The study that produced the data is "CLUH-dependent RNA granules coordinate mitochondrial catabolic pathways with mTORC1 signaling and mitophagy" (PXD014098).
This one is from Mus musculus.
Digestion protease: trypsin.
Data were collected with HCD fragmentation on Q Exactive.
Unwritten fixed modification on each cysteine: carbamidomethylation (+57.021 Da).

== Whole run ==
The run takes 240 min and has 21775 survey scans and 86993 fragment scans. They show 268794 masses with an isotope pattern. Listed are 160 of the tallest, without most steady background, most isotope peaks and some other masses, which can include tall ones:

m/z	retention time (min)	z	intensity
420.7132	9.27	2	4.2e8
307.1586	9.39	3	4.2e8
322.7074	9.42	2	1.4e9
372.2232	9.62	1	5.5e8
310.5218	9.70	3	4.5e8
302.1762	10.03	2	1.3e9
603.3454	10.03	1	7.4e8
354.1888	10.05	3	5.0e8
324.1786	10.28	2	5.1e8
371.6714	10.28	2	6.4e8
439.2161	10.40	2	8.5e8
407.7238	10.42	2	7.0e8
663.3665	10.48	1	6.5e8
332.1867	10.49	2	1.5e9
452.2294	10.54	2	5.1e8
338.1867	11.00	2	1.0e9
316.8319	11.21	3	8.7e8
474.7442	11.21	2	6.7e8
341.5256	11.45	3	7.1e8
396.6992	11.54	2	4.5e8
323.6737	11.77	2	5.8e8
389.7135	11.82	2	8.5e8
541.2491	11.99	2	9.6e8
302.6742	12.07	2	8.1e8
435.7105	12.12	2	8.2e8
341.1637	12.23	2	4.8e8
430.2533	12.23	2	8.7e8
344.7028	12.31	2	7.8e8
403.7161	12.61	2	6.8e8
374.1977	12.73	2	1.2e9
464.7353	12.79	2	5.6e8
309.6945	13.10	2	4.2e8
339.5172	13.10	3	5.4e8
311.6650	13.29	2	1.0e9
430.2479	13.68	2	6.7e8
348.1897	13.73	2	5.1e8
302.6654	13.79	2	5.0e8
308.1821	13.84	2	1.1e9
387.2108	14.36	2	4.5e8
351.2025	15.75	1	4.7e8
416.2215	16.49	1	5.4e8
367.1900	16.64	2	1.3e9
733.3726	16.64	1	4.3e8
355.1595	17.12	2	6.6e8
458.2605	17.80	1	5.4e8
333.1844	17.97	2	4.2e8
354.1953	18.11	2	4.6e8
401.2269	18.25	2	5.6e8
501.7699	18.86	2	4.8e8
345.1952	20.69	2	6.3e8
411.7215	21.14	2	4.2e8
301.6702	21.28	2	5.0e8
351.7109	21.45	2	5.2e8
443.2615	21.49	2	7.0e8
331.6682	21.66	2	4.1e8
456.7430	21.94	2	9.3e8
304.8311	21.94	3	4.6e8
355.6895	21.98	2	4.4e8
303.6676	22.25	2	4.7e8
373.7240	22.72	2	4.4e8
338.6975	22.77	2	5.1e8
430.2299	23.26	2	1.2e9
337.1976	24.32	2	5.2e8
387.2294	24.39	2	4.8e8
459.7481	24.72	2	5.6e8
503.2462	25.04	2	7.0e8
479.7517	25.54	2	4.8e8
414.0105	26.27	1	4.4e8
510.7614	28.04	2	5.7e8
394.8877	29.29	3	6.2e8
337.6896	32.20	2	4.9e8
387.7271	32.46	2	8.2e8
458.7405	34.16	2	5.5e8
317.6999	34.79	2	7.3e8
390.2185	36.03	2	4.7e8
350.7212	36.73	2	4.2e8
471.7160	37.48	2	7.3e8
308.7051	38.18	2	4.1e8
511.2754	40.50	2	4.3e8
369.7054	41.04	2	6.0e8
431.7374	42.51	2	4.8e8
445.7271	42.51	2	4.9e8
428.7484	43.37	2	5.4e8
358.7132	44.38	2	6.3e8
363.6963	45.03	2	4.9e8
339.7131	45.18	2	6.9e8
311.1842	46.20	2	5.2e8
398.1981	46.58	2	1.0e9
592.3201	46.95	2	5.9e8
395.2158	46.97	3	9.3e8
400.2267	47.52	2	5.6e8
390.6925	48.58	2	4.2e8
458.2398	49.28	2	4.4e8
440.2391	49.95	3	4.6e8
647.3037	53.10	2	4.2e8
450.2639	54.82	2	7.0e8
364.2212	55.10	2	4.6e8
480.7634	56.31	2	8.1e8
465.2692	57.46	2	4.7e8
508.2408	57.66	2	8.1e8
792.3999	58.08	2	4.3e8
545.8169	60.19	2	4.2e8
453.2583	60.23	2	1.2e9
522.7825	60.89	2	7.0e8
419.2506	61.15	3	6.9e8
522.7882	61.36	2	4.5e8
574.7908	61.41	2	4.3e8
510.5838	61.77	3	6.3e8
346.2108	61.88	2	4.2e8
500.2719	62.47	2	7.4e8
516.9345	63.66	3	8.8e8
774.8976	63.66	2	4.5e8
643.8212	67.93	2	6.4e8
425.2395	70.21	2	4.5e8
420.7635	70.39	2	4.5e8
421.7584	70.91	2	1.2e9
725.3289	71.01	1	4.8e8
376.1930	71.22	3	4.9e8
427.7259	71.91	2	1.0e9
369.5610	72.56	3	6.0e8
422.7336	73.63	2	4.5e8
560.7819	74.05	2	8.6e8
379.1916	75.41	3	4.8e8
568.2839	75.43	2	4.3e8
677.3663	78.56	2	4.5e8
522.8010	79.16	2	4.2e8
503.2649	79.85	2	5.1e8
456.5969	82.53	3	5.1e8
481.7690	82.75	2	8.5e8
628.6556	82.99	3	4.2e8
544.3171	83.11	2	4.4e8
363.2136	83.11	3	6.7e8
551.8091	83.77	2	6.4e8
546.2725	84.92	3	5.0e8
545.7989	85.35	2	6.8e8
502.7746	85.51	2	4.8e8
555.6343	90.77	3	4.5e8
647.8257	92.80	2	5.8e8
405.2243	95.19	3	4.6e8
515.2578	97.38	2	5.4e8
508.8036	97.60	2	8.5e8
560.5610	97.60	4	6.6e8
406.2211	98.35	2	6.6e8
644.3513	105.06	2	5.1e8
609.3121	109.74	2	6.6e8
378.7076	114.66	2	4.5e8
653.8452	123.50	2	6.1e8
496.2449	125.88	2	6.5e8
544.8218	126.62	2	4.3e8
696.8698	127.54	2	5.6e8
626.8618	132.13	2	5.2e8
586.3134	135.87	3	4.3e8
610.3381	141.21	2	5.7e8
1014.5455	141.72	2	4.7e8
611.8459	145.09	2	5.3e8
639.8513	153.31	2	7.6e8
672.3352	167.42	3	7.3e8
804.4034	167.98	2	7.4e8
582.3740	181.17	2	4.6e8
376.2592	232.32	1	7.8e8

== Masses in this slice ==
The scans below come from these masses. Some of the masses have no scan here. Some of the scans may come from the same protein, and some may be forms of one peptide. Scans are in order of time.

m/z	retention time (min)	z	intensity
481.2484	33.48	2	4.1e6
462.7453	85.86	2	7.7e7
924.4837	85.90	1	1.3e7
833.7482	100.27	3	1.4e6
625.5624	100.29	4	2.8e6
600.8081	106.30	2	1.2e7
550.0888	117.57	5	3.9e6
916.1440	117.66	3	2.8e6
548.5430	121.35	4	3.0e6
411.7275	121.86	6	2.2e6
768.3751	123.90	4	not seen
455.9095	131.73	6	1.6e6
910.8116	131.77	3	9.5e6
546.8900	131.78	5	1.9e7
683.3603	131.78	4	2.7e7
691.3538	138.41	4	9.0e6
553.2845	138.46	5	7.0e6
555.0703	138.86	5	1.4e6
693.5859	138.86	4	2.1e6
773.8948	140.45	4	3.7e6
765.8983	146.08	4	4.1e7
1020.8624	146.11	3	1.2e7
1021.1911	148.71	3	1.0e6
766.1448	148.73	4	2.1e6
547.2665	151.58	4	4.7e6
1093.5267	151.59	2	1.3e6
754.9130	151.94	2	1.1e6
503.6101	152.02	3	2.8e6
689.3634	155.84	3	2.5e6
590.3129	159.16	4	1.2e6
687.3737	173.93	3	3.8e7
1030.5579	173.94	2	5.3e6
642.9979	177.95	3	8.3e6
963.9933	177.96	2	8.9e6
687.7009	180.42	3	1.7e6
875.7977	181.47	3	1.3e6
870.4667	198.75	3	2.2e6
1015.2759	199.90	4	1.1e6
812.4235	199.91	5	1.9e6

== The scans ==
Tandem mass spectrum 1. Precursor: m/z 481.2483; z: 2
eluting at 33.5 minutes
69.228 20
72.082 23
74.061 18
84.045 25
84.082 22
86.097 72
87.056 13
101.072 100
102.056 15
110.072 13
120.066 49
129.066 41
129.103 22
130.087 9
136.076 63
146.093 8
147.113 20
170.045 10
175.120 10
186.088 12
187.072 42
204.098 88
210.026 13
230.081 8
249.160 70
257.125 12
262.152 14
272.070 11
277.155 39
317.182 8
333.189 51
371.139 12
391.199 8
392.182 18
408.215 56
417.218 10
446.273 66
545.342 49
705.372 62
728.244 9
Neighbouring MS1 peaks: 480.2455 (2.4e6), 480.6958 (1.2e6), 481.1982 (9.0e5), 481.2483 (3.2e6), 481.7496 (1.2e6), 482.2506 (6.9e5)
Peak annotations: y1 +R (175.120); y2 +S (262.152); y3 +A (333.189); y4 +I (446.273); y5 +V (545.342); y6 +C (705.372); y7²⁺ +Q (417.218); b2 +GA (129.066); b3 +Q (257.125); y7-H2O²⁺ (408.215); a2 (101.072); V immonium (72.082); Q-NH3 immonium (84.045); L/I immonium (86.097)
Possible sequences:
1) GAQCVIASR (confidence 99%)
From: 2,4-dienoyl-CoA reductase [(3E)-enoyl-CoA-producing], mitochondrial (Decr1, Q9CQ62)

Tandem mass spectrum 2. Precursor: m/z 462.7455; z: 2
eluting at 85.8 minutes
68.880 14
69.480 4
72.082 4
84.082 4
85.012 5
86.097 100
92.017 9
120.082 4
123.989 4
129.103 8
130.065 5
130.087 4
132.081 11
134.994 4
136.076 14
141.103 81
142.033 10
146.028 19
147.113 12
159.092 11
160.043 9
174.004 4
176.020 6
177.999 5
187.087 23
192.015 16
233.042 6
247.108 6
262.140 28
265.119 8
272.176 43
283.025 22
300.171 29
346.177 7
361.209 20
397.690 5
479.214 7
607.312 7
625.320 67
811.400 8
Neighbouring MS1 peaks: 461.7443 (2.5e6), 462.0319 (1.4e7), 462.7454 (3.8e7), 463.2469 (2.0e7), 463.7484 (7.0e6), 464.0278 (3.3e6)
Peak annotations: y1 +K (147.113); y2 +D (262.140); y3 +V (361.209); y5 +YT (625.320); y6 +W (811.400); b2 +LW (300.171); y1-H2O (129.103); y1-NH3 (130.087); y5-H2O (607.312); y6-NH3²⁺ (397.690); a2 (272.176); internal-YT-H2O (247.108); internal-YT (265.119); internal-YTVD (479.214); V immonium (72.082); K-NH3 immonium (84.082); L/I immonium (86.097); Y immonium (136.076); W immonium (159.092)
Possible sequences:
1) LWYTVDK (confidence 99%)
From: NADH-cytochrome b5 reductase 3 (Cyb5r3, Q9DCN2)

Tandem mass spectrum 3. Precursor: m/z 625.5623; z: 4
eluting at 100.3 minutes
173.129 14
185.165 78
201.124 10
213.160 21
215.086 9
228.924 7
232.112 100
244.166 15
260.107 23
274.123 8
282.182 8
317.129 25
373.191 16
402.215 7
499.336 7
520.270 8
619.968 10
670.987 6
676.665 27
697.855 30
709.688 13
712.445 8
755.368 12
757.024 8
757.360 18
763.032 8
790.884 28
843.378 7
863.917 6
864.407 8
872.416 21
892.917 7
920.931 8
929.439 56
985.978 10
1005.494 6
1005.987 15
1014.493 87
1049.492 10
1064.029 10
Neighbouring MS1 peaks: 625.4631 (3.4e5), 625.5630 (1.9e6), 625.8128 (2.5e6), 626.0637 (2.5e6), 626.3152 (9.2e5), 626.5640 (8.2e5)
Peak annotations: y2 +PK (244.166); y4 +RV (499.336); y6 +NV (712.445); y11²⁺ (697.855); y12²⁺ +D (755.368); y13²⁺ +A (790.884); y14²⁺ +Y (872.416); y15²⁺ +N (929.439); y15³⁺ (619.968); y16²⁺ +L (985.978); y17²⁺ +G (1014.493); y17³⁺ (676.665); y18²⁺ +V (1064.029); y18³⁺ (709.688); y19³⁺ +C (763.032); b2 +VI (213.160); b3 +C (373.191); y15-NH3²⁺ (920.931); y17-H2O²⁺ (1005.494); y17-NH3²⁺ (1005.987); a2 (185.165); internal-CV-CO (232.112); internal-CV (260.107); internal-IC (274.123); internal-CVG (317.129)
Possible sequences:
1) VICVGLNYADHCQEQNVRVPK (confidence 99%)
From: Oxaloacetate tautomerase Fahd2a, mitochondrial (Fahd2a, Q3TC72)

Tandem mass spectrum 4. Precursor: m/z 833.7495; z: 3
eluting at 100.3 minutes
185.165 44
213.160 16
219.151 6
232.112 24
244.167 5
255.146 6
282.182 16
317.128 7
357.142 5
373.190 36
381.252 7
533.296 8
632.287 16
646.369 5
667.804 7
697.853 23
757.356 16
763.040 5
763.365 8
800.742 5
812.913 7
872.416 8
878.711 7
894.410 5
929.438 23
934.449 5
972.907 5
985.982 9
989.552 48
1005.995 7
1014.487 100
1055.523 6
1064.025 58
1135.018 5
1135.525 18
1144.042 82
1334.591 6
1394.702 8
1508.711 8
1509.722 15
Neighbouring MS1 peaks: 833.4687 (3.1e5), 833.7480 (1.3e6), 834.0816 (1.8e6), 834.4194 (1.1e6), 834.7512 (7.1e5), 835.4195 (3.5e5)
The same neutral mass as scan 3, in a different charge state and at about the same time. Recurring here: that scan's b3, y2, y11²⁺, y14²⁺, y15²⁺, y16²⁺, y17²⁺ and y18²⁺.
Peak annotations: y2 +PK (244.167); y11 (1394.702); y11²⁺ (697.853); y12 +D (1509.722); y14²⁺ +YA (872.416); y15²⁺ +N (929.438); y16²⁺ +L (985.982); y17²⁺ +G (1014.487); y18²⁺ +V (1064.025); y19²⁺ +C (1144.042); b2 +VI (213.160); b3 +C (373.190); y19-NH3²⁺ (1135.525); a2 (185.165); internal-CVG (317.128)
Possible sequences:
1) VICVGLNYADHCQEQNVRVPK (confidence 99%)
From: Oxaloacetate tautomerase Fahd2a, mitochondrial (Fahd2a, Q3TC72)

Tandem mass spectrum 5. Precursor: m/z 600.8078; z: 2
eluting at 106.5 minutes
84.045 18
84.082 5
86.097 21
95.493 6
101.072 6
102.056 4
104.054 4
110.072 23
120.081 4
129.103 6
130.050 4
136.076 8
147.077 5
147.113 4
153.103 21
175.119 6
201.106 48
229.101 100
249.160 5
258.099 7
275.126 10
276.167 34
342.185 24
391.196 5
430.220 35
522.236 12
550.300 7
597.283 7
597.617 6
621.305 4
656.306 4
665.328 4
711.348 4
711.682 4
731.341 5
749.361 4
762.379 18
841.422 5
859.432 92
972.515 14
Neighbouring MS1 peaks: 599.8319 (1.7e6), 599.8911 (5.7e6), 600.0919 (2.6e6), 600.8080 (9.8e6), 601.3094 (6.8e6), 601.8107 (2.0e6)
Peak annotations: y1 +K (147.113); y5 (550.300); y6 +D (665.328); y7 +P (762.379); y8 +P (859.432); y8²⁺ (430.220); y9 +L (972.515); b2 +PM (229.101); b3 +L (342.185); y1-H2O (129.103); y8-H2O (841.422); a2 (201.106); internal-PPDAFQ (656.306); Q-NH3 immonium (84.045); K-NH3 immonium (84.082); L/I immonium (86.097); Q immonium (101.072); M immonium (104.054); F immonium (120.081)
Possible sequences:
1) PMLPPDAFQGK (confidence 99%)
From: 2,4-dienoyl-CoA reductase [(3E)-enoyl-CoA-producing], mitochondrial (Decr1, Q9CQ62)

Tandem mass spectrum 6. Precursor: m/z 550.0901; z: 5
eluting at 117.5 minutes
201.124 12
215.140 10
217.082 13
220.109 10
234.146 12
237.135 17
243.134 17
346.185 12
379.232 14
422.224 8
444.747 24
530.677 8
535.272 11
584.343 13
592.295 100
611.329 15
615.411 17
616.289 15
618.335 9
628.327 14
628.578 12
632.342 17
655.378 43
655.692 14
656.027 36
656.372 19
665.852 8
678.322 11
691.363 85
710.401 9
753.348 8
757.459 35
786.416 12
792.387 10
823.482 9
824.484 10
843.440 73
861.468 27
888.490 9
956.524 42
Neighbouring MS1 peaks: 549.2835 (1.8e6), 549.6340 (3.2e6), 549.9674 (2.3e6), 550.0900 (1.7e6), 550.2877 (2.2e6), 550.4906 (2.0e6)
Peak annotations: y5 (615.411); y16³⁺ (632.342); b2 +VH (237.135); b17³⁺ (678.322)
Possible sequences:
1) VHAIRCDVRDPDM[+15.9949]VHNTVLELIK (confidence 60%)
From: 2,4-dienoyl-CoA reductase [(3E)-enoyl-CoA-producing], mitochondrial (Decr1, Q9CQ62), if the peptide is right

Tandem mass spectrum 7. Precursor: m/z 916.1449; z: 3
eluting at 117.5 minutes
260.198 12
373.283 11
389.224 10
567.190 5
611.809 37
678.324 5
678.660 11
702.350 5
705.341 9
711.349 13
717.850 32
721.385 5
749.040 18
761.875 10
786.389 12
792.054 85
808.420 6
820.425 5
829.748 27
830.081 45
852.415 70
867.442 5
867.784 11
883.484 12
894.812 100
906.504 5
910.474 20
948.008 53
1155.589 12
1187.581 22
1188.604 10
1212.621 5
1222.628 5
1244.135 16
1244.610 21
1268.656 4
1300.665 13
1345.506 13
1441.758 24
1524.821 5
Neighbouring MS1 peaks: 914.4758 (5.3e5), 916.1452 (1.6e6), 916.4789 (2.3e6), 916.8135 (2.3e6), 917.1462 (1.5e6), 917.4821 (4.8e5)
Peak annotations: y2 +IK (260.198); y3 +L (373.283); y13 (1524.821); y14²⁺ +D (820.425); y16²⁺ +VR (948.008); b7 (852.415); b10 +VRD (1222.628); b10²⁺ (611.809); b12²⁺ +PD (717.850); b20²⁺ (1187.581); b21²⁺ +L (1244.135); b22²⁺ +I (1300.665); precursor-CH4SO³⁺ (894.812); precursor-NH3³⁺ (910.474)
Possible sequences:
1) VHAIRCDVRDPDM[+15.9949]VHNTVLELIK (confidence 90%)
From: 2,4-dienoyl-CoA reductase [(3E)-enoyl-CoA-producing], mitochondrial (Decr1, Q9CQ62)

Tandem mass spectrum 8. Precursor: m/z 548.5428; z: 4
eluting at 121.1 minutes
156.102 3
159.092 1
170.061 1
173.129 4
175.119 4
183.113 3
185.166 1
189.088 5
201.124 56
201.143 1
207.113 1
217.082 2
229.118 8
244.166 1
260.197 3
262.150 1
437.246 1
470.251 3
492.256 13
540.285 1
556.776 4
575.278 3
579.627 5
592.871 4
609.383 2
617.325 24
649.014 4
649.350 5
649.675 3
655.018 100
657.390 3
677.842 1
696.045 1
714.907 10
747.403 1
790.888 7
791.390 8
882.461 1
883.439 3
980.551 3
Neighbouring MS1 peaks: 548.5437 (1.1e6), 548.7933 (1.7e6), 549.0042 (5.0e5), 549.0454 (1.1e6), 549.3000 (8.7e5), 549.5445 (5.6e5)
Peak annotations: y1 +R (175.119); y4 +HSA (470.251); y8²⁺ (492.256); y9²⁺ +E (556.776); y11²⁺ +LE (677.842); y13²⁺ +PE (790.888); y14³⁺ +R (579.627); y15³⁺ +L (617.325); y16³⁺ +L (655.018); b2 +DI (229.118); a2 (201.124); y13²⁺ isotope (791.390)
Possible sequences:
1) DILLRPELEELRN[+0.9840]EHSAR (confidence 90%)
From: NADH-cytochrome b5 reductase 3 (Cyb5r3, Q9DCN2)

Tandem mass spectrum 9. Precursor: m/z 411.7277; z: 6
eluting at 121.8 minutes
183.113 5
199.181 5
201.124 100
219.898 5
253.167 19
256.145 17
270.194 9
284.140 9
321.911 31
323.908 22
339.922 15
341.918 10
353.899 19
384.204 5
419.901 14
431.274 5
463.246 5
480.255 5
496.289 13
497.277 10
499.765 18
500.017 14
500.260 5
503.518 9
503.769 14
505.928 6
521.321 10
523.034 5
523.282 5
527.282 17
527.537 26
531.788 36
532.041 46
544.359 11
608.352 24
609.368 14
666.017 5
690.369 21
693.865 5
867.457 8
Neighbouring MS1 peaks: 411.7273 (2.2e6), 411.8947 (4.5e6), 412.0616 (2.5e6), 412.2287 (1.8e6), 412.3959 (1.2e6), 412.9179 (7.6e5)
Peak annotations: y4 (521.321); y5 +S (608.352); y10³⁺ (419.901); y11²⁺ +E (693.865); y12³⁺ +E (505.928); a2 (201.124); internal-LRPE (496.289)
Possible sequences:
1) DILLRPELEELRNEHSARFK (confidence 90%)
From: NADH-cytochrome b5 reductase 3 (Cyb5r3, Q9DCN2)

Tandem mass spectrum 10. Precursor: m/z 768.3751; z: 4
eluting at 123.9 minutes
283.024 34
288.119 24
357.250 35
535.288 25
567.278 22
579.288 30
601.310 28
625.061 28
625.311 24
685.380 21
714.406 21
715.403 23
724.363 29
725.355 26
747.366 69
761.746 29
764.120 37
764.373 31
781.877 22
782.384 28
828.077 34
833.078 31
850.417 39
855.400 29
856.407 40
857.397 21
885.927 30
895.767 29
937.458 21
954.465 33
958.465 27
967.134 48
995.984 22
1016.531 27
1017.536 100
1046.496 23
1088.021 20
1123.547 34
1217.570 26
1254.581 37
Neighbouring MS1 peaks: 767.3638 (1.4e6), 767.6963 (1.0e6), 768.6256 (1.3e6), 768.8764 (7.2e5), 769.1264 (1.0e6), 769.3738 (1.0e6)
Peak annotations: y12²⁺ (724.363); y13²⁺ +D (781.877); y14²⁺ +H (850.417); y14³⁺ (567.278); y15²⁺ +A (885.927); y19²⁺ (1088.021); y20²⁺ +A (1123.547); y21³⁺ +V (782.384); y22³⁺ +H (828.077); y26⁴⁺ (725.355); b3 +ATD (288.119); precursor-NH3⁴⁺ (764.120); precursor-NH3⁴⁺ isotope (764.373)
Possible sequences:
1) ATDVMAHVAGFTVAHDVSARDWQMRNGK (confidence 90%)
From: Oxaloacetate tautomerase Fahd2a, mitochondrial (Fahd2a, Q3TC72)

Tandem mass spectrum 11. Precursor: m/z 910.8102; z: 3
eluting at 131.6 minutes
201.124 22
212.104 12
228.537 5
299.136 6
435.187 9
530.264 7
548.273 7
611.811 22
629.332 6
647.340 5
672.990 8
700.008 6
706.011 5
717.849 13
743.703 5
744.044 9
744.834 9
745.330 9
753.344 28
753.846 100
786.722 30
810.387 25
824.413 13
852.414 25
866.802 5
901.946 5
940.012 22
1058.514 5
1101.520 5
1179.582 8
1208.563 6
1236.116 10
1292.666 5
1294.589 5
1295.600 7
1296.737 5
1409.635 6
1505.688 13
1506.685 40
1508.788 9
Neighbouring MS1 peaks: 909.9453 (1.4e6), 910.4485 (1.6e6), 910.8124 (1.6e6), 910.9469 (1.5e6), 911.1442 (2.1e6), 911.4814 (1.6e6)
Compared with scan 7, the neutral mass is about 16.00 Da lighter. The peaks in common include scan 7's b7, b10²⁺ and b12²⁺. Shifted by that mass, divided by the ion's charge: scan 7's b20²⁺ to 1179.582, b21²⁺ to 1236.116, b22²⁺ to 1292.666, y16²⁺ to 940.012.
Peak annotations: y11 (1296.737); y16²⁺ (940.012); b7 (852.414); b10²⁺ +VRD (611.811); b12²⁺ +PD (717.849); b18²⁺ (1058.514); b20²⁺ +LE (1179.582); b21²⁺ +L (1236.116); b22²⁺ +I (1292.666)
Possible sequences:
1) VHAIRCDVRDPDMVHNTVLELIK (confidence 90%)
From: 2,4-dienoyl-CoA reductase [(3E)-enoyl-CoA-producing], mitochondrial (Decr1, Q9CQ62)

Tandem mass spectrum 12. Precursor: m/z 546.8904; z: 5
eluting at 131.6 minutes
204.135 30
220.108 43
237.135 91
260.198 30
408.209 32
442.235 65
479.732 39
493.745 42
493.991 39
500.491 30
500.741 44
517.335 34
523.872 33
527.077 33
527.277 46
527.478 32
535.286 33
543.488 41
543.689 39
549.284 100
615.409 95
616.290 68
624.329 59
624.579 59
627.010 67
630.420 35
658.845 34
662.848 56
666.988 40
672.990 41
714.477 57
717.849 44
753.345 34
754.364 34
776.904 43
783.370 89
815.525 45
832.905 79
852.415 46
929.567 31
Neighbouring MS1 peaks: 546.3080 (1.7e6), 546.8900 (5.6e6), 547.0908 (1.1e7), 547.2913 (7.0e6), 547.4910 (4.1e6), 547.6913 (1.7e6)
Relative to scan 7, the neutral mass is about 16.00 Da lighter. Shared peaks include scan 7's b7, b12²⁺ and y2.
Peak annotations: y2 +IK (260.198); y5 +LEL (615.409); y6 +V (714.477); y7 +T (815.525); y8 +N (929.567); y16³⁺ (627.010); y22⁵⁺ (527.077); b2 +VH (237.135); b7 (852.415); b10³⁺ +VRD (408.209); b12²⁺ +PD (717.849); b13²⁺ +M (783.370); b14²⁺ +V (832.905); b17³⁺ +HNT (672.990); precursor-NH3⁵⁺ (543.488); y22⁵⁺ isotope (527.277); y22⁵⁺ 2nd isotope (527.478); precursor-NH3⁵⁺ isotope (543.689)
Possible sequences:
1) VHAIRCDVRDPDMVHNTVLELIK (confidence 99%)
From: 2,4-dienoyl-CoA reductase [(3E)-enoyl-CoA-producing], mitochondrial (Decr1, Q9CQ62)

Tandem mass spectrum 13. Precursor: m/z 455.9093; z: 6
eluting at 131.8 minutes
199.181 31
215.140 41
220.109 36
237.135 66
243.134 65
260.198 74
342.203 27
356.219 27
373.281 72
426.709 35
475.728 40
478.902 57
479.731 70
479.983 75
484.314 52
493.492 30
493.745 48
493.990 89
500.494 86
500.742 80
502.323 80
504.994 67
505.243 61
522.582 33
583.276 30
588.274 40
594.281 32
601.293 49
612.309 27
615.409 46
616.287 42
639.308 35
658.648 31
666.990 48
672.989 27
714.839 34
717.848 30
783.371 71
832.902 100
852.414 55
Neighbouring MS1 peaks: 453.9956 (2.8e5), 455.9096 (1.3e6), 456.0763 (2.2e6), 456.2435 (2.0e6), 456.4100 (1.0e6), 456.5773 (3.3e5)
The same neutral mass as scan 12, in a different charge state and at about the same time. The peaks in common include that scan's b2, b7, b12²⁺, b13²⁺, b14²⁺, b17³⁺, y2 and y5.
Peak annotations: y2 +IK (260.198); y3 +L (373.281); y4 +E (502.323); y5 +L (615.409); y9³⁺ (356.219); b2 +VH (237.135); b7 (852.414); b7²⁺ (426.709); b12²⁺ (717.848); b12³⁺ (478.902); b13²⁺ +M (783.371); b13³⁺ (522.582); b14²⁺ +V (832.902); b15³⁺ +H (601.293); b16³⁺ +N (639.308); b17³⁺ +T (672.989); y4-H2O (484.314); internal-LE-CO (215.140); internal-LE (243.134); internal-VLE (342.203)
Possible sequences:
1) VHAIRCDVRDPDMVHNTVLELIK (confidence 99%)
From: 2,4-dienoyl-CoA reductase [(3E)-enoyl-CoA-producing], mitochondrial (Decr1, Q9CQ62)

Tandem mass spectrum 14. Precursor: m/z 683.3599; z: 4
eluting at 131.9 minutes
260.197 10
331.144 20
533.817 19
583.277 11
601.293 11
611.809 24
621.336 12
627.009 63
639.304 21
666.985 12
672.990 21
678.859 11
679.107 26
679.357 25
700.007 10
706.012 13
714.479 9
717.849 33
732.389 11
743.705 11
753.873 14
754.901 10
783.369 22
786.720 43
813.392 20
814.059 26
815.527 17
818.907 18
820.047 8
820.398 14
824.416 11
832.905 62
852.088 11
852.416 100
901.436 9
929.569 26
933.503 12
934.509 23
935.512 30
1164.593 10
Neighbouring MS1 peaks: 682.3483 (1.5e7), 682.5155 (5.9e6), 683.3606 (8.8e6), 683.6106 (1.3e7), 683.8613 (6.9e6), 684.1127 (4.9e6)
The same neutral mass as scan 13, at another charge and at about the same time. Shared peaks include scan 13's b7, b12²⁺, b13²⁺, b14²⁺, b15³⁺, b16³⁺, b17³⁺ and y2.
Peak annotations: y2 +IK (260.197); y6 (714.479); y7 +T (815.527); y8 +N (929.569); y9²⁺ +H (533.817); y16³⁺ (627.009); b7 (852.416); b10²⁺ +VRD (611.809); b12²⁺ +PD (717.849); b13²⁺ +M (783.369); b14²⁺ +V (832.905); b15²⁺ +H (901.436); b15³⁺ (601.293); b16³⁺ +N (639.304); b17³⁺ +T (672.990); b18³⁺ +V (706.012); b19³⁺ +L (743.705); b20³⁺ +E (786.720); b21³⁺ +L (824.416); precursor-H2O⁴⁺ (678.859); precursor-NH3⁴⁺ (679.107); precursor-NH3⁴⁺ isotope (679.357)
Possible sequences:
1) VHAIRCDVRDPDMVHNTVLELIK (confidence 99%)
From: 2,4-dienoyl-CoA reductase [(3E)-enoyl-CoA-producing], mitochondrial (Decr1, Q9CQ62)

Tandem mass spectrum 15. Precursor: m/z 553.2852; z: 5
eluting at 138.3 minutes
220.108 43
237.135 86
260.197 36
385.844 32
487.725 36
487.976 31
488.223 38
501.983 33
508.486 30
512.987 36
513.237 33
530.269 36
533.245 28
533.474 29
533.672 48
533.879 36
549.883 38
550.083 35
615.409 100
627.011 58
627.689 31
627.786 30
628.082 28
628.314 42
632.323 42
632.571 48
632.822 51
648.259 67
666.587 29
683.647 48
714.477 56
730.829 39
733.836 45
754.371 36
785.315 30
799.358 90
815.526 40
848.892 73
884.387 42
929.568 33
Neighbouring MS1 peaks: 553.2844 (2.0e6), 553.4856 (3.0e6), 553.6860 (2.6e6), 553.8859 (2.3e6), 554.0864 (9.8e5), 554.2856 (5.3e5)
Peak annotations: none made
Possible sequences: none found

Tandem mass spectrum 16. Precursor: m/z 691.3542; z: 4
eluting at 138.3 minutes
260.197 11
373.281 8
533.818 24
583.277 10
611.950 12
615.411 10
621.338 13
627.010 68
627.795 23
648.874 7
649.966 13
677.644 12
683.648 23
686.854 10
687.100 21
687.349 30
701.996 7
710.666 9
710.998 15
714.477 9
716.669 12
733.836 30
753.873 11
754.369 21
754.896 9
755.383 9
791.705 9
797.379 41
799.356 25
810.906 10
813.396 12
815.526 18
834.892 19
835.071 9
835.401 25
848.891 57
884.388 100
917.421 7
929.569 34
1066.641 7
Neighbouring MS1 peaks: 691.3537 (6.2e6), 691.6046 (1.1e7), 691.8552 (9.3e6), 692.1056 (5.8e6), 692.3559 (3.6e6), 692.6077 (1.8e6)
Peak annotations: none made
Possible sequences: no confident match

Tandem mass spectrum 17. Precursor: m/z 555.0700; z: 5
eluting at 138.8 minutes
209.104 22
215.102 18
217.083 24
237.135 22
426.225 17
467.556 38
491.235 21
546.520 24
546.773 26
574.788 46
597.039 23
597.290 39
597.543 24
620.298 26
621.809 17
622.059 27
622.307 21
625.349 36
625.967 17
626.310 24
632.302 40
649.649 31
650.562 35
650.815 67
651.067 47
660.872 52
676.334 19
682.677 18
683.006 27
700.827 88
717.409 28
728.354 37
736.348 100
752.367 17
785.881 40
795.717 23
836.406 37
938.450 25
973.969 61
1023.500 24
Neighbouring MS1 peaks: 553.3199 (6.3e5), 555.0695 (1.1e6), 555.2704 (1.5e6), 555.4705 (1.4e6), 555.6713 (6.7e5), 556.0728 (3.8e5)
Against scan 10, this peptide measures about 299.16 Da lighter. Moved by the same mass, divided by the ion's charge: scan 10's y12²⁺ to 574.788 (y9²⁺ here), y13²⁺ to 632.302 (y10²⁺ here), y14²⁺ to 700.827 (y11²⁺ here), y14³⁺ to 467.556 (y11³⁺ here), y15²⁺ to 736.348 (y12²⁺ here).
Peak annotations: y4 (620.298); y9²⁺ (574.788); y10²⁺ +D (632.302); y11²⁺ +H (700.827); y11³⁺ (467.556); y12²⁺ +A (736.348); y12³⁺ (491.235); y13²⁺ +V (785.881); y14²⁺ +T (836.406); y16²⁺ +GF (938.450); y16³⁺ (625.967); y17²⁺ +A (973.969); y17³⁺ (649.649); y18²⁺ +V (1023.500); y18³⁺ (682.677); y19³⁺ +H (728.354); y21³⁺ +MA (795.717); b13²⁺ (650.815); internal-AH (209.104); internal-DV (215.102); internal-TD (217.083); internal-HV (237.135); y18³⁺ isotope (683.006)
Possible sequences:
1) ATDVMAHVAGFTVAHDVSARDWQMR (confidence 99%)
From: Oxaloacetate tautomerase Fahd2a, mitochondrial (Fahd2a, Q3TC72)

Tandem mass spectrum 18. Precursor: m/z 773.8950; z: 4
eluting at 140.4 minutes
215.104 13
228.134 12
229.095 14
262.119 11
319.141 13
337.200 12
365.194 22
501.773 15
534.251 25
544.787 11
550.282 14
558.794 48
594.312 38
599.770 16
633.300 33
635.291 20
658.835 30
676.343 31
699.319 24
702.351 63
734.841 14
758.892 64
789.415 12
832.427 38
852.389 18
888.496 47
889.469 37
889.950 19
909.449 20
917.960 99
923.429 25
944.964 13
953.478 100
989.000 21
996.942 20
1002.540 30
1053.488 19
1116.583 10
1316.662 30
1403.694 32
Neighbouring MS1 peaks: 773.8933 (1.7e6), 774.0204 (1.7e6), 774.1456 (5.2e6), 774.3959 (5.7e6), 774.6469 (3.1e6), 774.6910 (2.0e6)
Peak annotations: y5 (633.300); y11 (1316.662); y11²⁺ (658.835); y12 +S (1403.694); y12²⁺ (702.351); y13²⁺ +I (758.892); y14²⁺ +F (832.427); y16²⁺ +GN (917.960); y17²⁺ +A (953.478); y18²⁺ +A (989.000); b3 +VAG (228.134); b4 +H (365.194); b7 +PDV (676.343); b9 +VI (888.496); b10 +N (1002.540); b10²⁺ (501.773); b11 +N (1116.583); b11²⁺ (558.794); b12²⁺ +A (594.312); y16-NH3²⁺ (909.449); y17-NH3²⁺ (944.964); b11-NH3²⁺ (550.282); a4 (337.200); internal-DV (215.104); internal-NN (229.095); internal-NF (262.119); internal-GNF (319.141)
Possible sequences:
1) VAGHPDVVINNAAGNFISPSERLTPNGW[+31.9898]K (confidence 35%)
From: 2,4-dienoyl-CoA reductase [(3E)-enoyl-CoA-producing], mitochondrial (Decr1, Q9CQ62), if the peptide is right

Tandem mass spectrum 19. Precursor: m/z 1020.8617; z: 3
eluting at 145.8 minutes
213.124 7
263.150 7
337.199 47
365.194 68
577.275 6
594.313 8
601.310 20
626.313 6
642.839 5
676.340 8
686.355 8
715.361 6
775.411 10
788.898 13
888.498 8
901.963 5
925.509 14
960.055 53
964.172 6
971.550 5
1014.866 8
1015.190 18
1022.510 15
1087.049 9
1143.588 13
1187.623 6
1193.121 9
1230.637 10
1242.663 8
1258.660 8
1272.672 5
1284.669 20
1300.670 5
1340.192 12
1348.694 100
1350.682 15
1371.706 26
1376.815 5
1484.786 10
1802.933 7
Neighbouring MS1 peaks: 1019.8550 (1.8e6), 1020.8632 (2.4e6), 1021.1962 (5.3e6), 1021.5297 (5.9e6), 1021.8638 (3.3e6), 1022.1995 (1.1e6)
Peak annotations: y5 (601.310); y8 +RLT (971.550); y11 +PSE (1284.669); y11²⁺ (642.839); y12 +S (1371.706); y12²⁺ (686.355); y13 +I (1484.786); y16 +GNF (1802.933); y16²⁺ (901.963); y20²⁺ (1087.049); y21²⁺ +I (1143.588); y22²⁺ +V (1193.121); y23²⁺ +V (1242.663); y25²⁺ +PD (1348.694); b4 (365.194); b6 +PD (577.275); b7 +V (676.340); b8 +V (775.411); b9 +I (888.498); b12 +NNA (1187.623); b12²⁺ (594.313); b13 +A (1258.660); b15²⁺ +GN (715.361); b16²⁺ +F (788.898); b24²⁺ (1230.637); y25-NH3²⁺ (1340.192); a4 (337.199); precursor-H2O³⁺ (1014.866); precursor-NH3³⁺ (1015.190)
Possible sequences:
1) VAGHPDVVINNAAGNFISPSERLTPNGWK (confidence 90%)
From: 2,4-dienoyl-CoA reductase [(3E)-enoyl-CoA-producing], mitochondrial (Decr1, Q9CQ62)

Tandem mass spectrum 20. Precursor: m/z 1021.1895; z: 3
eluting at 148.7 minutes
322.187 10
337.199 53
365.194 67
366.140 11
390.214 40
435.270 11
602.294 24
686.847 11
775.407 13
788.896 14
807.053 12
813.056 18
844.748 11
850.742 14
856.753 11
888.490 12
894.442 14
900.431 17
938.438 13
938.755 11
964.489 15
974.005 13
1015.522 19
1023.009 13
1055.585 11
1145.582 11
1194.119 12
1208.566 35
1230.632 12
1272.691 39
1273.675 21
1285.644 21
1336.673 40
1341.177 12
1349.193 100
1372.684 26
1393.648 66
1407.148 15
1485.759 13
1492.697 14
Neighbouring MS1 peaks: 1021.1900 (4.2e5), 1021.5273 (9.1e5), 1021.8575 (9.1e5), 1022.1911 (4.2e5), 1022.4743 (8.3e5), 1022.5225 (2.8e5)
Relative to scan 19, this peptide measures about 0.98 Da heavier. Recurring here: scan 19's b4, b8, b9, b16²⁺ and b24²⁺. Shifted by that mass, divided by the ion's charge: that scan's y5 to 602.294, y11 to 1285.644, y12 to 1372.684, y12²⁺ to 686.847, y13 to 1485.759.
Peak annotations: y3 +GWK (390.214); y5 +PN[+0.9840] (602.294); y11 (1285.644); y12 +S (1372.684); y12²⁺ (686.847); y13 +I (1485.759); y25²⁺ (1349.193); b4 (365.194); b8 (775.407); b9 +I (888.490); b16²⁺ (788.896); b24²⁺ (1230.632); b26²⁺ +PN[+0.9840] (1336.673); y18-H2O²⁺ (964.489); a4 (337.199); precursor-NH3³⁺ (1015.522)
Possible sequences:
1) VAGHPDVVINNAAGNFISPSERLTPN[+0.9840]GWK (confidence 90%)
From: 2,4-dienoyl-CoA reductase [(3E)-enoyl-CoA-producing], mitochondrial (Decr1, Q9CQ62)

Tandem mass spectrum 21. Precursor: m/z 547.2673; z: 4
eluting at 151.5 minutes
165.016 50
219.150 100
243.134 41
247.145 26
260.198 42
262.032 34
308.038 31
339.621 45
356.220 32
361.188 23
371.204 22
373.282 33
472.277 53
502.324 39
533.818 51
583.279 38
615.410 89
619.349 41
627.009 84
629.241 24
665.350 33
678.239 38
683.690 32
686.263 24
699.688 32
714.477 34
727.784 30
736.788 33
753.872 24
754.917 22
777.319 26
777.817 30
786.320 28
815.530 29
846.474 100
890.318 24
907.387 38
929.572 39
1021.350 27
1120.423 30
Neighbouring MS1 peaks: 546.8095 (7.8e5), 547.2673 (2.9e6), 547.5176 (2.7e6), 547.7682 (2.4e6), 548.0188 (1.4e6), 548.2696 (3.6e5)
Peak annotations: none made
Possible sequences: unassigned

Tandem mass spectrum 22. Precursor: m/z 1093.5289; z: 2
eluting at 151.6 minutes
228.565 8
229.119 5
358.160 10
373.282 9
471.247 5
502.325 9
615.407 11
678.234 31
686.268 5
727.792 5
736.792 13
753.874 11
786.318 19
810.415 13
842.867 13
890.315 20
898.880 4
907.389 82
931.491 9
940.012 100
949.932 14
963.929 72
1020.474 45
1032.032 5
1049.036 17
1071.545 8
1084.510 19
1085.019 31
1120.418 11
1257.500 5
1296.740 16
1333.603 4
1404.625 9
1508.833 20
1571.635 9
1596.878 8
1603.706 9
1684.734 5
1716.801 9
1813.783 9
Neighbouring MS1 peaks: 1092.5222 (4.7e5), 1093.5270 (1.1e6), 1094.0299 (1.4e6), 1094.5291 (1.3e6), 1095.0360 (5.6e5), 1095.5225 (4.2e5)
Peak annotations: none made
Possible sequences: no peptide assigned

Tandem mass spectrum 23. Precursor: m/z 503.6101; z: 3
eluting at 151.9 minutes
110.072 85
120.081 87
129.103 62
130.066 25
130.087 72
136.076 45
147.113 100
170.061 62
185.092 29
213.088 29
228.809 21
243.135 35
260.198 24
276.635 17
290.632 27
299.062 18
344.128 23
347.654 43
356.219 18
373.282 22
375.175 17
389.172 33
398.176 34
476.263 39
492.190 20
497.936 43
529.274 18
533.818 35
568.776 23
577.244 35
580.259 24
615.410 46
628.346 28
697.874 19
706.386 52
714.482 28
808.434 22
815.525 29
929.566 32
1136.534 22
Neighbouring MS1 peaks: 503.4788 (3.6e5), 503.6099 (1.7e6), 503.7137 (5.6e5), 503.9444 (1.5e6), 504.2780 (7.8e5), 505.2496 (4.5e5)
Compared with scan 14, this peptide measures about 1221.60 Da lighter. Shared peaks include that scan's y2, y6, y7, y8 and y9²⁺. Moved by the same mass, divided by the ion's charge: that scan's b15²⁺ to 290.632 (b5²⁺ here).
Peak annotations: y1 +K (147.113); y2 +I (260.198); y3 +L (373.282); y5 +LE (615.410); y6 +V (714.482); y7 +T (815.525); y8 +N (929.566); y9²⁺ +H (533.818); y12²⁺ +DMV (706.386); b2 +PD (213.088); b3 +M (344.128); b5 +VH (580.259); b5²⁺ (290.632); b6²⁺ +N (347.654); b7²⁺ +T (398.176); b10 +VLE (1136.534); b10²⁺ (568.776); y1-H2O (129.103); y1-NH3 (130.087); y12-NH3²⁺ (697.874); b7-H2O²⁺ (389.172); a2 (185.092); precursor-NH3³⁺ (497.936); internal-LE (243.135); internal-LEL (356.219); H immonium (110.072)
Possible sequences:
1) PDMVHNTVLELIK (confidence 99%)
From: 2,4-dienoyl-CoA reductase [(3E)-enoyl-CoA-producing], mitochondrial (Decr1, Q9CQ62)

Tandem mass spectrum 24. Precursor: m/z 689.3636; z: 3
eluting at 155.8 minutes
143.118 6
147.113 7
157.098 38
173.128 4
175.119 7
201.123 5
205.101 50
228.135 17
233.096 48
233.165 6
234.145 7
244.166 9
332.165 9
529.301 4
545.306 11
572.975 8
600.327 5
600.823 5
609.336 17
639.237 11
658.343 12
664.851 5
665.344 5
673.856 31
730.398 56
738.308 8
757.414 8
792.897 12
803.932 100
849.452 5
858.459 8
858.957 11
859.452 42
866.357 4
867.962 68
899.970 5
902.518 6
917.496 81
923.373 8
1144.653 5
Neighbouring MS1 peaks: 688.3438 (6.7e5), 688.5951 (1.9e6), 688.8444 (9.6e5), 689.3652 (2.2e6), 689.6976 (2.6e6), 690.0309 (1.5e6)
Peak annotations: y1 +R (175.119); y10²⁺ (545.306); y11²⁺ +Q (609.336); y12²⁺ +E (673.856); y13²⁺ +L (730.398); y14²⁺ +F (803.932); y15²⁺ +Q (867.962); y16²⁺ +V (917.496); b2 +TM (233.096); b3 +V (332.165); y11-H2O²⁺ (600.327); y11-NH3²⁺ (600.823); y12-H2O²⁺ (664.851); y12-NH3²⁺ (665.344); y15-H2O²⁺ (858.957); y15-NH3²⁺ (859.452); a2 (205.101); internal-LS-CO (173.128); internal-LS (201.123); internal-VQ (228.135)
Possible sequences:
1) TMVQFLEQGETTLSVARR (confidence 90%)
From: Oxaloacetate tautomerase Fahd2a, mitochondrial (Fahd2a, Q3TC72)

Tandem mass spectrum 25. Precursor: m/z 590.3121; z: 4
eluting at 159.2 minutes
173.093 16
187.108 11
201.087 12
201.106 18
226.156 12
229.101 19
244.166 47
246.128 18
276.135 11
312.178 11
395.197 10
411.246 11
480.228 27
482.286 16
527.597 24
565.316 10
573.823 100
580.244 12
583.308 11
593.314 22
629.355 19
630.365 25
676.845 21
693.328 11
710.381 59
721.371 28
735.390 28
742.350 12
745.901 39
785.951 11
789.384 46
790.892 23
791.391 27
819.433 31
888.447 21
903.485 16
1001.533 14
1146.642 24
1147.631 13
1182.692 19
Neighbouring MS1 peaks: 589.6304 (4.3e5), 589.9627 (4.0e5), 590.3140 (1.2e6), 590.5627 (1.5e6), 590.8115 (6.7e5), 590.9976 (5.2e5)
Peak annotations: y2 +PK (244.166); y10 (1146.642); y10²⁺ (573.823); y11²⁺ +L (630.365); y12²⁺ +C (710.381); y13²⁺ +A (745.901); y14²⁺ +F (819.433); y19³⁺ (735.390); b5 (480.228); b6 +I (593.314); b7 +Q (721.371); y2-H2O (226.156); y10-NH3²⁺ (565.316); internal-PM-CO (201.106); internal-PM (229.101); internal-QF (276.135)
Possible sequences:
1) GPPPMIQFACLPNLERVGHPK (confidence 90%)
From: NADH-cytochrome b5 reductase 3 (Cyb5r3, Q9DCN2)

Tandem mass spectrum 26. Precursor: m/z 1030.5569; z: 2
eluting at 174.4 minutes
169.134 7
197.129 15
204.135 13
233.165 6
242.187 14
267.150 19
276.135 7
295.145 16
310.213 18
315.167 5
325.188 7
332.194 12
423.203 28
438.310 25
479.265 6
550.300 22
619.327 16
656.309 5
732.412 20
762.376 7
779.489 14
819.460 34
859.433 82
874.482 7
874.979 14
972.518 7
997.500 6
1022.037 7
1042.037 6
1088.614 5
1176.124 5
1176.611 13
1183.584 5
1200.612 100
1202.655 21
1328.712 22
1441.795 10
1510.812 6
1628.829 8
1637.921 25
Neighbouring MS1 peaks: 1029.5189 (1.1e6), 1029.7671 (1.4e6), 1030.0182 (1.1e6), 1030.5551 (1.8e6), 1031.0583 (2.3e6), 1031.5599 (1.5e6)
Against scan 5, the neutral mass is about 859.50 Da heavier. The peaks in common include scan 5's y5, y7, y8 and y9.
Peak annotations: y2 +GK (204.135); y3 +Q (332.194); y4 +F (479.265); y5 +A (550.300); y7 +PD (762.376); y8 +P (859.433); y9 +L (972.518); y11 +PM (1200.612); y12 +K (1328.712); y13 +L (1441.795); y15 +PV (1637.921); y15²⁺ (819.460); b2 +FF (295.145); b3 +Q (423.203); b5 +PV (619.327); b6 +L (732.412); b13 (1510.812); y3-NH3 (315.167); y11-NH3 (1183.584); y16-H2O²⁺ (874.482); y16-NH3²⁺ (874.979); a2 (267.150); precursor-NH3²⁺ (1022.037); internal-PV-CO (169.134); internal-PV (197.129); internal-LK (242.187); internal-FQ (276.135); internal-PVL (310.213); internal-QPV (325.188); internal-PVLK (438.310); internal-PPDAFQ (656.309)
Possible sequences:
1) FFQPVLKPMLPPDAFQGK (confidence 99%)
From: 2,4-dienoyl-CoA reductase [(3E)-enoyl-CoA-producing], mitochondrial (Decr1, Q9CQ62)

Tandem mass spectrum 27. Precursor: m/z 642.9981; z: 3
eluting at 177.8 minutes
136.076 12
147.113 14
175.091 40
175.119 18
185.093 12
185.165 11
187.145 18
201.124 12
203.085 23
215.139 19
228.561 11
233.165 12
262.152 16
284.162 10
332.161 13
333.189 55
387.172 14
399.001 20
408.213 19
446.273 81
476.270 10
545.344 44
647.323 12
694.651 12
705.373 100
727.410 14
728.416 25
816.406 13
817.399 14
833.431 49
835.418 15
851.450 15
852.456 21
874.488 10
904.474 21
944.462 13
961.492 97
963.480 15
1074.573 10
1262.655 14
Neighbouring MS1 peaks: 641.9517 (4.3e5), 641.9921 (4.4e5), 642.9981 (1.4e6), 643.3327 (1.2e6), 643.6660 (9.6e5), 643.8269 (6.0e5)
Relative to scan 1, this peptide measures about 965.49 Da heavier. Shared peaks include scan 1's y1, y2, y3, y4, y5 and y6.
Peak annotations: y1 +R (175.119); y2 +S (262.152); y3 +A (333.189); y4 +I (446.273); y5 +V (545.344); y6 +C (705.373); y7 +Q (833.431); y8 +A (904.474); y9 +G (961.492); y10 +L (1074.573); y12 +ST (1262.655); b2 +AM (203.085); y7-NH3 (816.406); y7-H2O²⁺ (408.213); y9-NH3 (944.462); b4-H2O (387.172); b6-H2O (647.323); a2 (175.091); internal-TL-CO (187.145); internal-LS (201.124); internal-TL (215.139)
Possible sequences:
1) AMTTFLSTLGAQCVIASR (confidence 99%)
From: 2,4-dienoyl-CoA reductase [(3E)-enoyl-CoA-producing], mitochondrial (Decr1, Q9CQ62)

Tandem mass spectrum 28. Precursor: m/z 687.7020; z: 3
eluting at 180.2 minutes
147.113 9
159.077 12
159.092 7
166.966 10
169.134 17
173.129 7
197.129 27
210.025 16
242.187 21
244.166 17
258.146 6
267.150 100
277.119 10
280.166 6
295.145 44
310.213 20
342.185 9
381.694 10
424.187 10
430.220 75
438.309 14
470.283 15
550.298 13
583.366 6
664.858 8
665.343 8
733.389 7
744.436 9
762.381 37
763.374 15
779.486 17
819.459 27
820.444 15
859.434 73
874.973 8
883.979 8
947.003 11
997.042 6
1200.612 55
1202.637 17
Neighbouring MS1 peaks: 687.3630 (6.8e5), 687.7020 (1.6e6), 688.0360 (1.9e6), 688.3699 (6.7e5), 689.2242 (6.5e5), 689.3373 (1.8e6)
Compared with scan 26, this peptide measures about 0.98 Da heavier. The peaks in common include scan 26's b2, y5, y7, y8, y11 and y15²⁺. Shifted by that mass: scan 26's b3 to 424.187, b6 to 733.389.
Peak annotations: y1 +K (147.113); y5 (550.298); y7 +PD (762.381); y7²⁺ (381.694); y8 +P (859.434); y8²⁺ (430.220); y11 +PML (1200.612); y12²⁺ +K (664.858); y15²⁺ +PVL (819.459); y16²⁺ +Q[+0.9840] (883.979); b2 +FF (295.145); b3 +Q[+0.9840] (424.187); b6 +PVL (733.389); y16-H2O²⁺ (874.973); a2 (267.150); internal-PV-CO (169.134); internal-PV (197.129); internal-LK (242.187); internal-FQ[+0.9840] (277.119); internal-PVL (310.213); internal-PML (342.185); internal-PVLK (438.309); internal-LKPM (470.283)
Possible sequences:
1) FFQ[+0.9840]PVLKPMLPPDAFQGK (confidence 90%)
From: 2,4-dienoyl-CoA reductase [(3E)-enoyl-CoA-producing], mitochondrial (Decr1, Q9CQ62)

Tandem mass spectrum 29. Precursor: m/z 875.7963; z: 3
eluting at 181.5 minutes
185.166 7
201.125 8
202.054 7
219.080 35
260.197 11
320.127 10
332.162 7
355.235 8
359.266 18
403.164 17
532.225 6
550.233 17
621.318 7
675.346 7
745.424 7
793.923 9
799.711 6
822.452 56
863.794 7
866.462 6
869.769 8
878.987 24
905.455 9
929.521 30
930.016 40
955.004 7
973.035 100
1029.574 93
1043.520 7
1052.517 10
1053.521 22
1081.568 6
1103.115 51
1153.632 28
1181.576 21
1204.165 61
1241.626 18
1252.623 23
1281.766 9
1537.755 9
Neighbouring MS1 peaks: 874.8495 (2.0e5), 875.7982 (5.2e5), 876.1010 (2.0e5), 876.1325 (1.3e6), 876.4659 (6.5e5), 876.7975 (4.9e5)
Peak annotations: y2 +LK (260.197); y3 +V (359.266); y14²⁺ (793.923); y15²⁺ +G (822.452); y16²⁺ +L (878.987); y17²⁺ +T (929.521); y18²⁺ +S (973.035); y19²⁺ +L (1029.574); y20²⁺ +F (1103.115); y21²⁺ +T (1153.632); y22²⁺ +T (1204.165); b2 +AM[+15.9949] (219.080); b3 +T (320.127); b4-H2O (403.164); b5-H2O (550.233); internal-LS (201.125); y17²⁺ isotope (930.016)
Possible sequences:
1) AM[+15.9949]TTFLSTLGAQCVIASRNIDVLK (confidence 90%)
From: 2,4-dienoyl-CoA reductase [(3E)-enoyl-CoA-producing], mitochondrial (Decr1, Q9CQ62)

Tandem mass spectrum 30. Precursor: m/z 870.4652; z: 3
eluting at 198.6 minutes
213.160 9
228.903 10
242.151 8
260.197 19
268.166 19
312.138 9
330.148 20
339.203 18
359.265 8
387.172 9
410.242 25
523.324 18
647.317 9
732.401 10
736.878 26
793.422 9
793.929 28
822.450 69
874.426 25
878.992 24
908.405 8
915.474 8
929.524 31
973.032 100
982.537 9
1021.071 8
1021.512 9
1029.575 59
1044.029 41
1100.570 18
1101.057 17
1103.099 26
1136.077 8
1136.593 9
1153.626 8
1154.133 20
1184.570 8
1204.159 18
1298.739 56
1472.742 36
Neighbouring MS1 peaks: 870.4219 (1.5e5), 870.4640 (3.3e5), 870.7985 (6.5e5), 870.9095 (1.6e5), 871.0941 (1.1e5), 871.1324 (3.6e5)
Against scan 29, the neutral mass is about 15.99 Da lighter. Shared peaks include that scan's y15²⁺, y16²⁺, y17²⁺, y18²⁺, y19²⁺, y20²⁺, y21²⁺ and y22²⁺.
Peak annotations: y2 +LK (260.197); y3 +V (359.265); y15²⁺ (822.450); y16²⁺ +L (878.992); y17²⁺ +T (929.524); y18²⁺ +S (973.032); y19²⁺ +L (1029.575); y20²⁺ +F (1103.099); y21²⁺ +T (1153.626); y22²⁺ +T (1204.159); y19-NH3²⁺ (1021.071); b4-H2O (387.172); b6-H2O (647.317); internal-VI (213.160); internal-LGA (242.151); y21²⁺ isotope (1154.133)
Possible sequences:
1) AMTTFLSTLGAQCVIASRNIDVLK (confidence 90%)
From: 2,4-dienoyl-CoA reductase [(3E)-enoyl-CoA-producing], mitochondrial (Decr1, Q9CQ62)

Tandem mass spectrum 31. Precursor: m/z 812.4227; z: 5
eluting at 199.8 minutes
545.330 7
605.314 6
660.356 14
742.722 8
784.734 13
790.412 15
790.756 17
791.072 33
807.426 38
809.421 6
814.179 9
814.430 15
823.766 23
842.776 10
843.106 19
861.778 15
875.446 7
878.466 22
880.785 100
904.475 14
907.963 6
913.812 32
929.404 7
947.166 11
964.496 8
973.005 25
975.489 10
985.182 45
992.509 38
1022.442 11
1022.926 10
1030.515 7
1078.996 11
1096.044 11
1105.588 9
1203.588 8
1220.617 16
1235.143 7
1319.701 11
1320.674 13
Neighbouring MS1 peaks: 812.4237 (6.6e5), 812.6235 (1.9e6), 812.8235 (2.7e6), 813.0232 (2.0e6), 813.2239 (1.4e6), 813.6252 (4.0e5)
Peak annotations: y5 (545.330); y6 +D (660.356); y7 +F (807.426); y8 +A (878.466); y9 +N (992.509); y10 +L (1105.588); y11 +D (1220.617); y12 +V (1319.701); b13²⁺ (790.412); b15³⁺ +PH (605.314); b19³⁺ (742.722); b22²⁺ +SGV (1235.143); b22³⁺ (823.766); b23³⁺ +G (842.776); b24³⁺ +G (861.778); b25²⁺ +G (1320.674); b25³⁺ (880.785); b26³⁺ +V (913.812); b28³⁺ +VD (985.182); y9-NH3 (975.489); y11-NH3 (1203.588); y19-H2O²⁺ (907.963); b23³⁺ isotope (843.106)
Possible sequences:
1) MRLVQFQAPHLEEPHLGLESGVGGGVVDLNAFDSTLPK (confidence 90%)
From: Oxaloacetate tautomerase Fahd2a, mitochondrial (Fahd2a, Q3TC72)

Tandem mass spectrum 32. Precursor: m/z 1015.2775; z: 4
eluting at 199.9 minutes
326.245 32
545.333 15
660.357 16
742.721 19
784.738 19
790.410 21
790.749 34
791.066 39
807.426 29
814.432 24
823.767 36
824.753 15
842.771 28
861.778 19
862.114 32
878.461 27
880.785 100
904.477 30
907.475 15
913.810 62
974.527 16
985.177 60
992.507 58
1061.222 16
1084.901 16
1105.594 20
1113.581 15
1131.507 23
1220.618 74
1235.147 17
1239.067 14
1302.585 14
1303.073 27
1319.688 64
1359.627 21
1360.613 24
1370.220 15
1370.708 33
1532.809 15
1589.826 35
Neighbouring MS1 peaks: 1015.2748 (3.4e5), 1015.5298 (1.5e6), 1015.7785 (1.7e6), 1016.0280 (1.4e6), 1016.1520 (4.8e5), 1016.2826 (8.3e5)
The same neutral mass as scan 31, in a different charge state and at about the same time. Shared peaks include scan 31's y5, y6, y7, y8, y9, y10, y11 and y12.
Peak annotations: y5 (545.333); y6 +D (660.357); y7 +F (807.426); y8 +A (878.461); y9 +N (992.507); y10 +L (1105.594); y11 +D (1220.618); y12 +V (1319.688); y15 +GGV (1532.809); y16 +G (1589.826); b8 (974.527); b13²⁺ (790.410); b15²⁺ +PH (907.475); b19²⁺ (1113.581); b19³⁺ (742.721); b21³⁺ +SG (790.749); b22²⁺ +V (1235.147); b22³⁺ (823.767); b23³⁺ +G (842.771); b24³⁺ +G (861.778); b25³⁺ +G (880.785); b26²⁺ +V (1370.220); b26³⁺ (913.810); b28³⁺ +VD (985.177); b24³⁺ isotope (862.114)
Possible sequences:
1) MRLVQFQAPHLEEPHLGLESGVGGGVVDLNAFDSTLPK (confidence 90%)
From: Oxaloacetate tautomerase Fahd2a, mitochondrial (Fahd2a, Q3TC72)

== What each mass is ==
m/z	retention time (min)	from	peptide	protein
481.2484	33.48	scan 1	GAQCVIASR	Decr1
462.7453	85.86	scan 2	LWYTVDK	Cyb5r3
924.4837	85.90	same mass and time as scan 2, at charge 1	LWYTVDK	Cyb5r3
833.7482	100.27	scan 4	VICVGLNYADHCQEQNVRVPK	Fahd2a
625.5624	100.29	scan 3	VICVGLNYADHCQEQNVRVPK	Fahd2a
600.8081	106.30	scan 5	PMLPPDAFQGK	Decr1
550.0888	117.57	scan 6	VHAIRCDVRDPDM[+15.9949]VHNTVLELIK (uncertain)	Decr1, if the peptide is right
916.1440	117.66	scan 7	VHAIRCDVRDPDM[+15.9949]VHNTVLELIK	Decr1
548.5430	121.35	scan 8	DILLRPELEELRN[+0.9840]EHSAR	Cyb5r3
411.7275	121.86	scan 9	DILLRPELEELRNEHSARFK	Cyb5r3
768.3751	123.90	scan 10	ATDVMAHVAGFTVAHDVSARDWQMRNGK	Fahd2a
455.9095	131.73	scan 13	VHAIRCDVRDPDMVHNTVLELIK	Decr1
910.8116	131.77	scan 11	VHAIRCDVRDPDMVHNTVLELIK	Decr1
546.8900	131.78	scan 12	VHAIRCDVRDPDMVHNTVLELIK	Decr1
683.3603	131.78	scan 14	VHAIRCDVRDPDMVHNTVLELIK	Decr1
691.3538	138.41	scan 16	unassigned	-
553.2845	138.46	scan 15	unassigned	-
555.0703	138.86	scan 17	ATDVMAHVAGFTVAHDVSARDWQMR	Fahd2a
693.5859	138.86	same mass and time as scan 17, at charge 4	ATDVMAHVAGFTVAHDVSARDWQMR	Fahd2a
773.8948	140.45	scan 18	VAGHPDVVINNAAGNFISPSERLTPNGW[+31.9898]K (only a guess)	Decr1, if the peptide is right
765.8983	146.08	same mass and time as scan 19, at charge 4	VAGHPDVVINNAAGNFISPSERLTPNGWK	Decr1
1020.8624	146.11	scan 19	VAGHPDVVINNAAGNFISPSERLTPNGWK	Decr1
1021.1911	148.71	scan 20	VAGHPDVVINNAAGNFISPSERLTPN[+0.9840]GWK	Decr1
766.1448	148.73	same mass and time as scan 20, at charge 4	VAGHPDVVINNAAGNFISPSERLTPN[+0.9840]GWK	Decr1
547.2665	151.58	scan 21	unassigned	-
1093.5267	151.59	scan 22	unassigned	-
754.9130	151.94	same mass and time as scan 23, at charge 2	PDMVHNTVLELIK	Decr1
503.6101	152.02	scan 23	PDMVHNTVLELIK	Decr1
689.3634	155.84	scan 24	TMVQFLEQGETTLSVARR	Fahd2a
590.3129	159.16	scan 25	GPPPMIQFACLPNLERVGHPK	Cyb5r3
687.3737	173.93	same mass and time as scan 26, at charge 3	FFQPVLKPMLPPDAFQGK	Decr1
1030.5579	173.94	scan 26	FFQPVLKPMLPPDAFQGK	Decr1
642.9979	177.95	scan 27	AMTTFLSTLGAQCVIASR	Decr1
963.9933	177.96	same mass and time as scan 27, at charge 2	AMTTFLSTLGAQCVIASR	Decr1
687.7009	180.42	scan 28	FFQ[+0.9840]PVLKPMLPPDAFQGK	Decr1
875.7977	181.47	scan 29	AM[+15.9949]TTFLSTLGAQCVIASRNIDVLK	Decr1
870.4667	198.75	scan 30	AMTTFLSTLGAQCVIASRNIDVLK	Decr1
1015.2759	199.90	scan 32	MRLVQFQAPHLEEPHLGLESGVGGGVVDLNAFDSTLPK	Fahd2a
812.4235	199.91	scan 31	MRLVQFQAPHLEEPHLGLESGVGGGVVDLNAFDSTLPK	Fahd2a

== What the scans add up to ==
- Scans 1, 5, 7, 11, 12, 13, 14, 19, 20, 23, 26, 27, 28, 29 and 30: 8 peptides of 2,4-dienoyl-CoA reductase [(3E)-enoyl-CoA-producing], mitochondrial (Decr1, Q9CQ62). These scans cover residues 43-60, 74-97 and 111-162 of its 335 residues. Scans 6 and 18 may belong here too.
- Scans 2, 8, 9 and 25: 4 peptides of NADH-cytochrome b5 reductase 3 (Cyb5r3, Q9DCN2). These scans cover residues 215-241 and 275-295 of its 301 residues.
- Scans 3, 4, 10, 17, 24, 31 and 32: 5 peptides of Oxaloacetate tautomerase Fahd2a, mitochondrial (Fahd2a, Q3TC72). These scans cover residues 27-82, 108-128 and 175-202 of its 313 residues.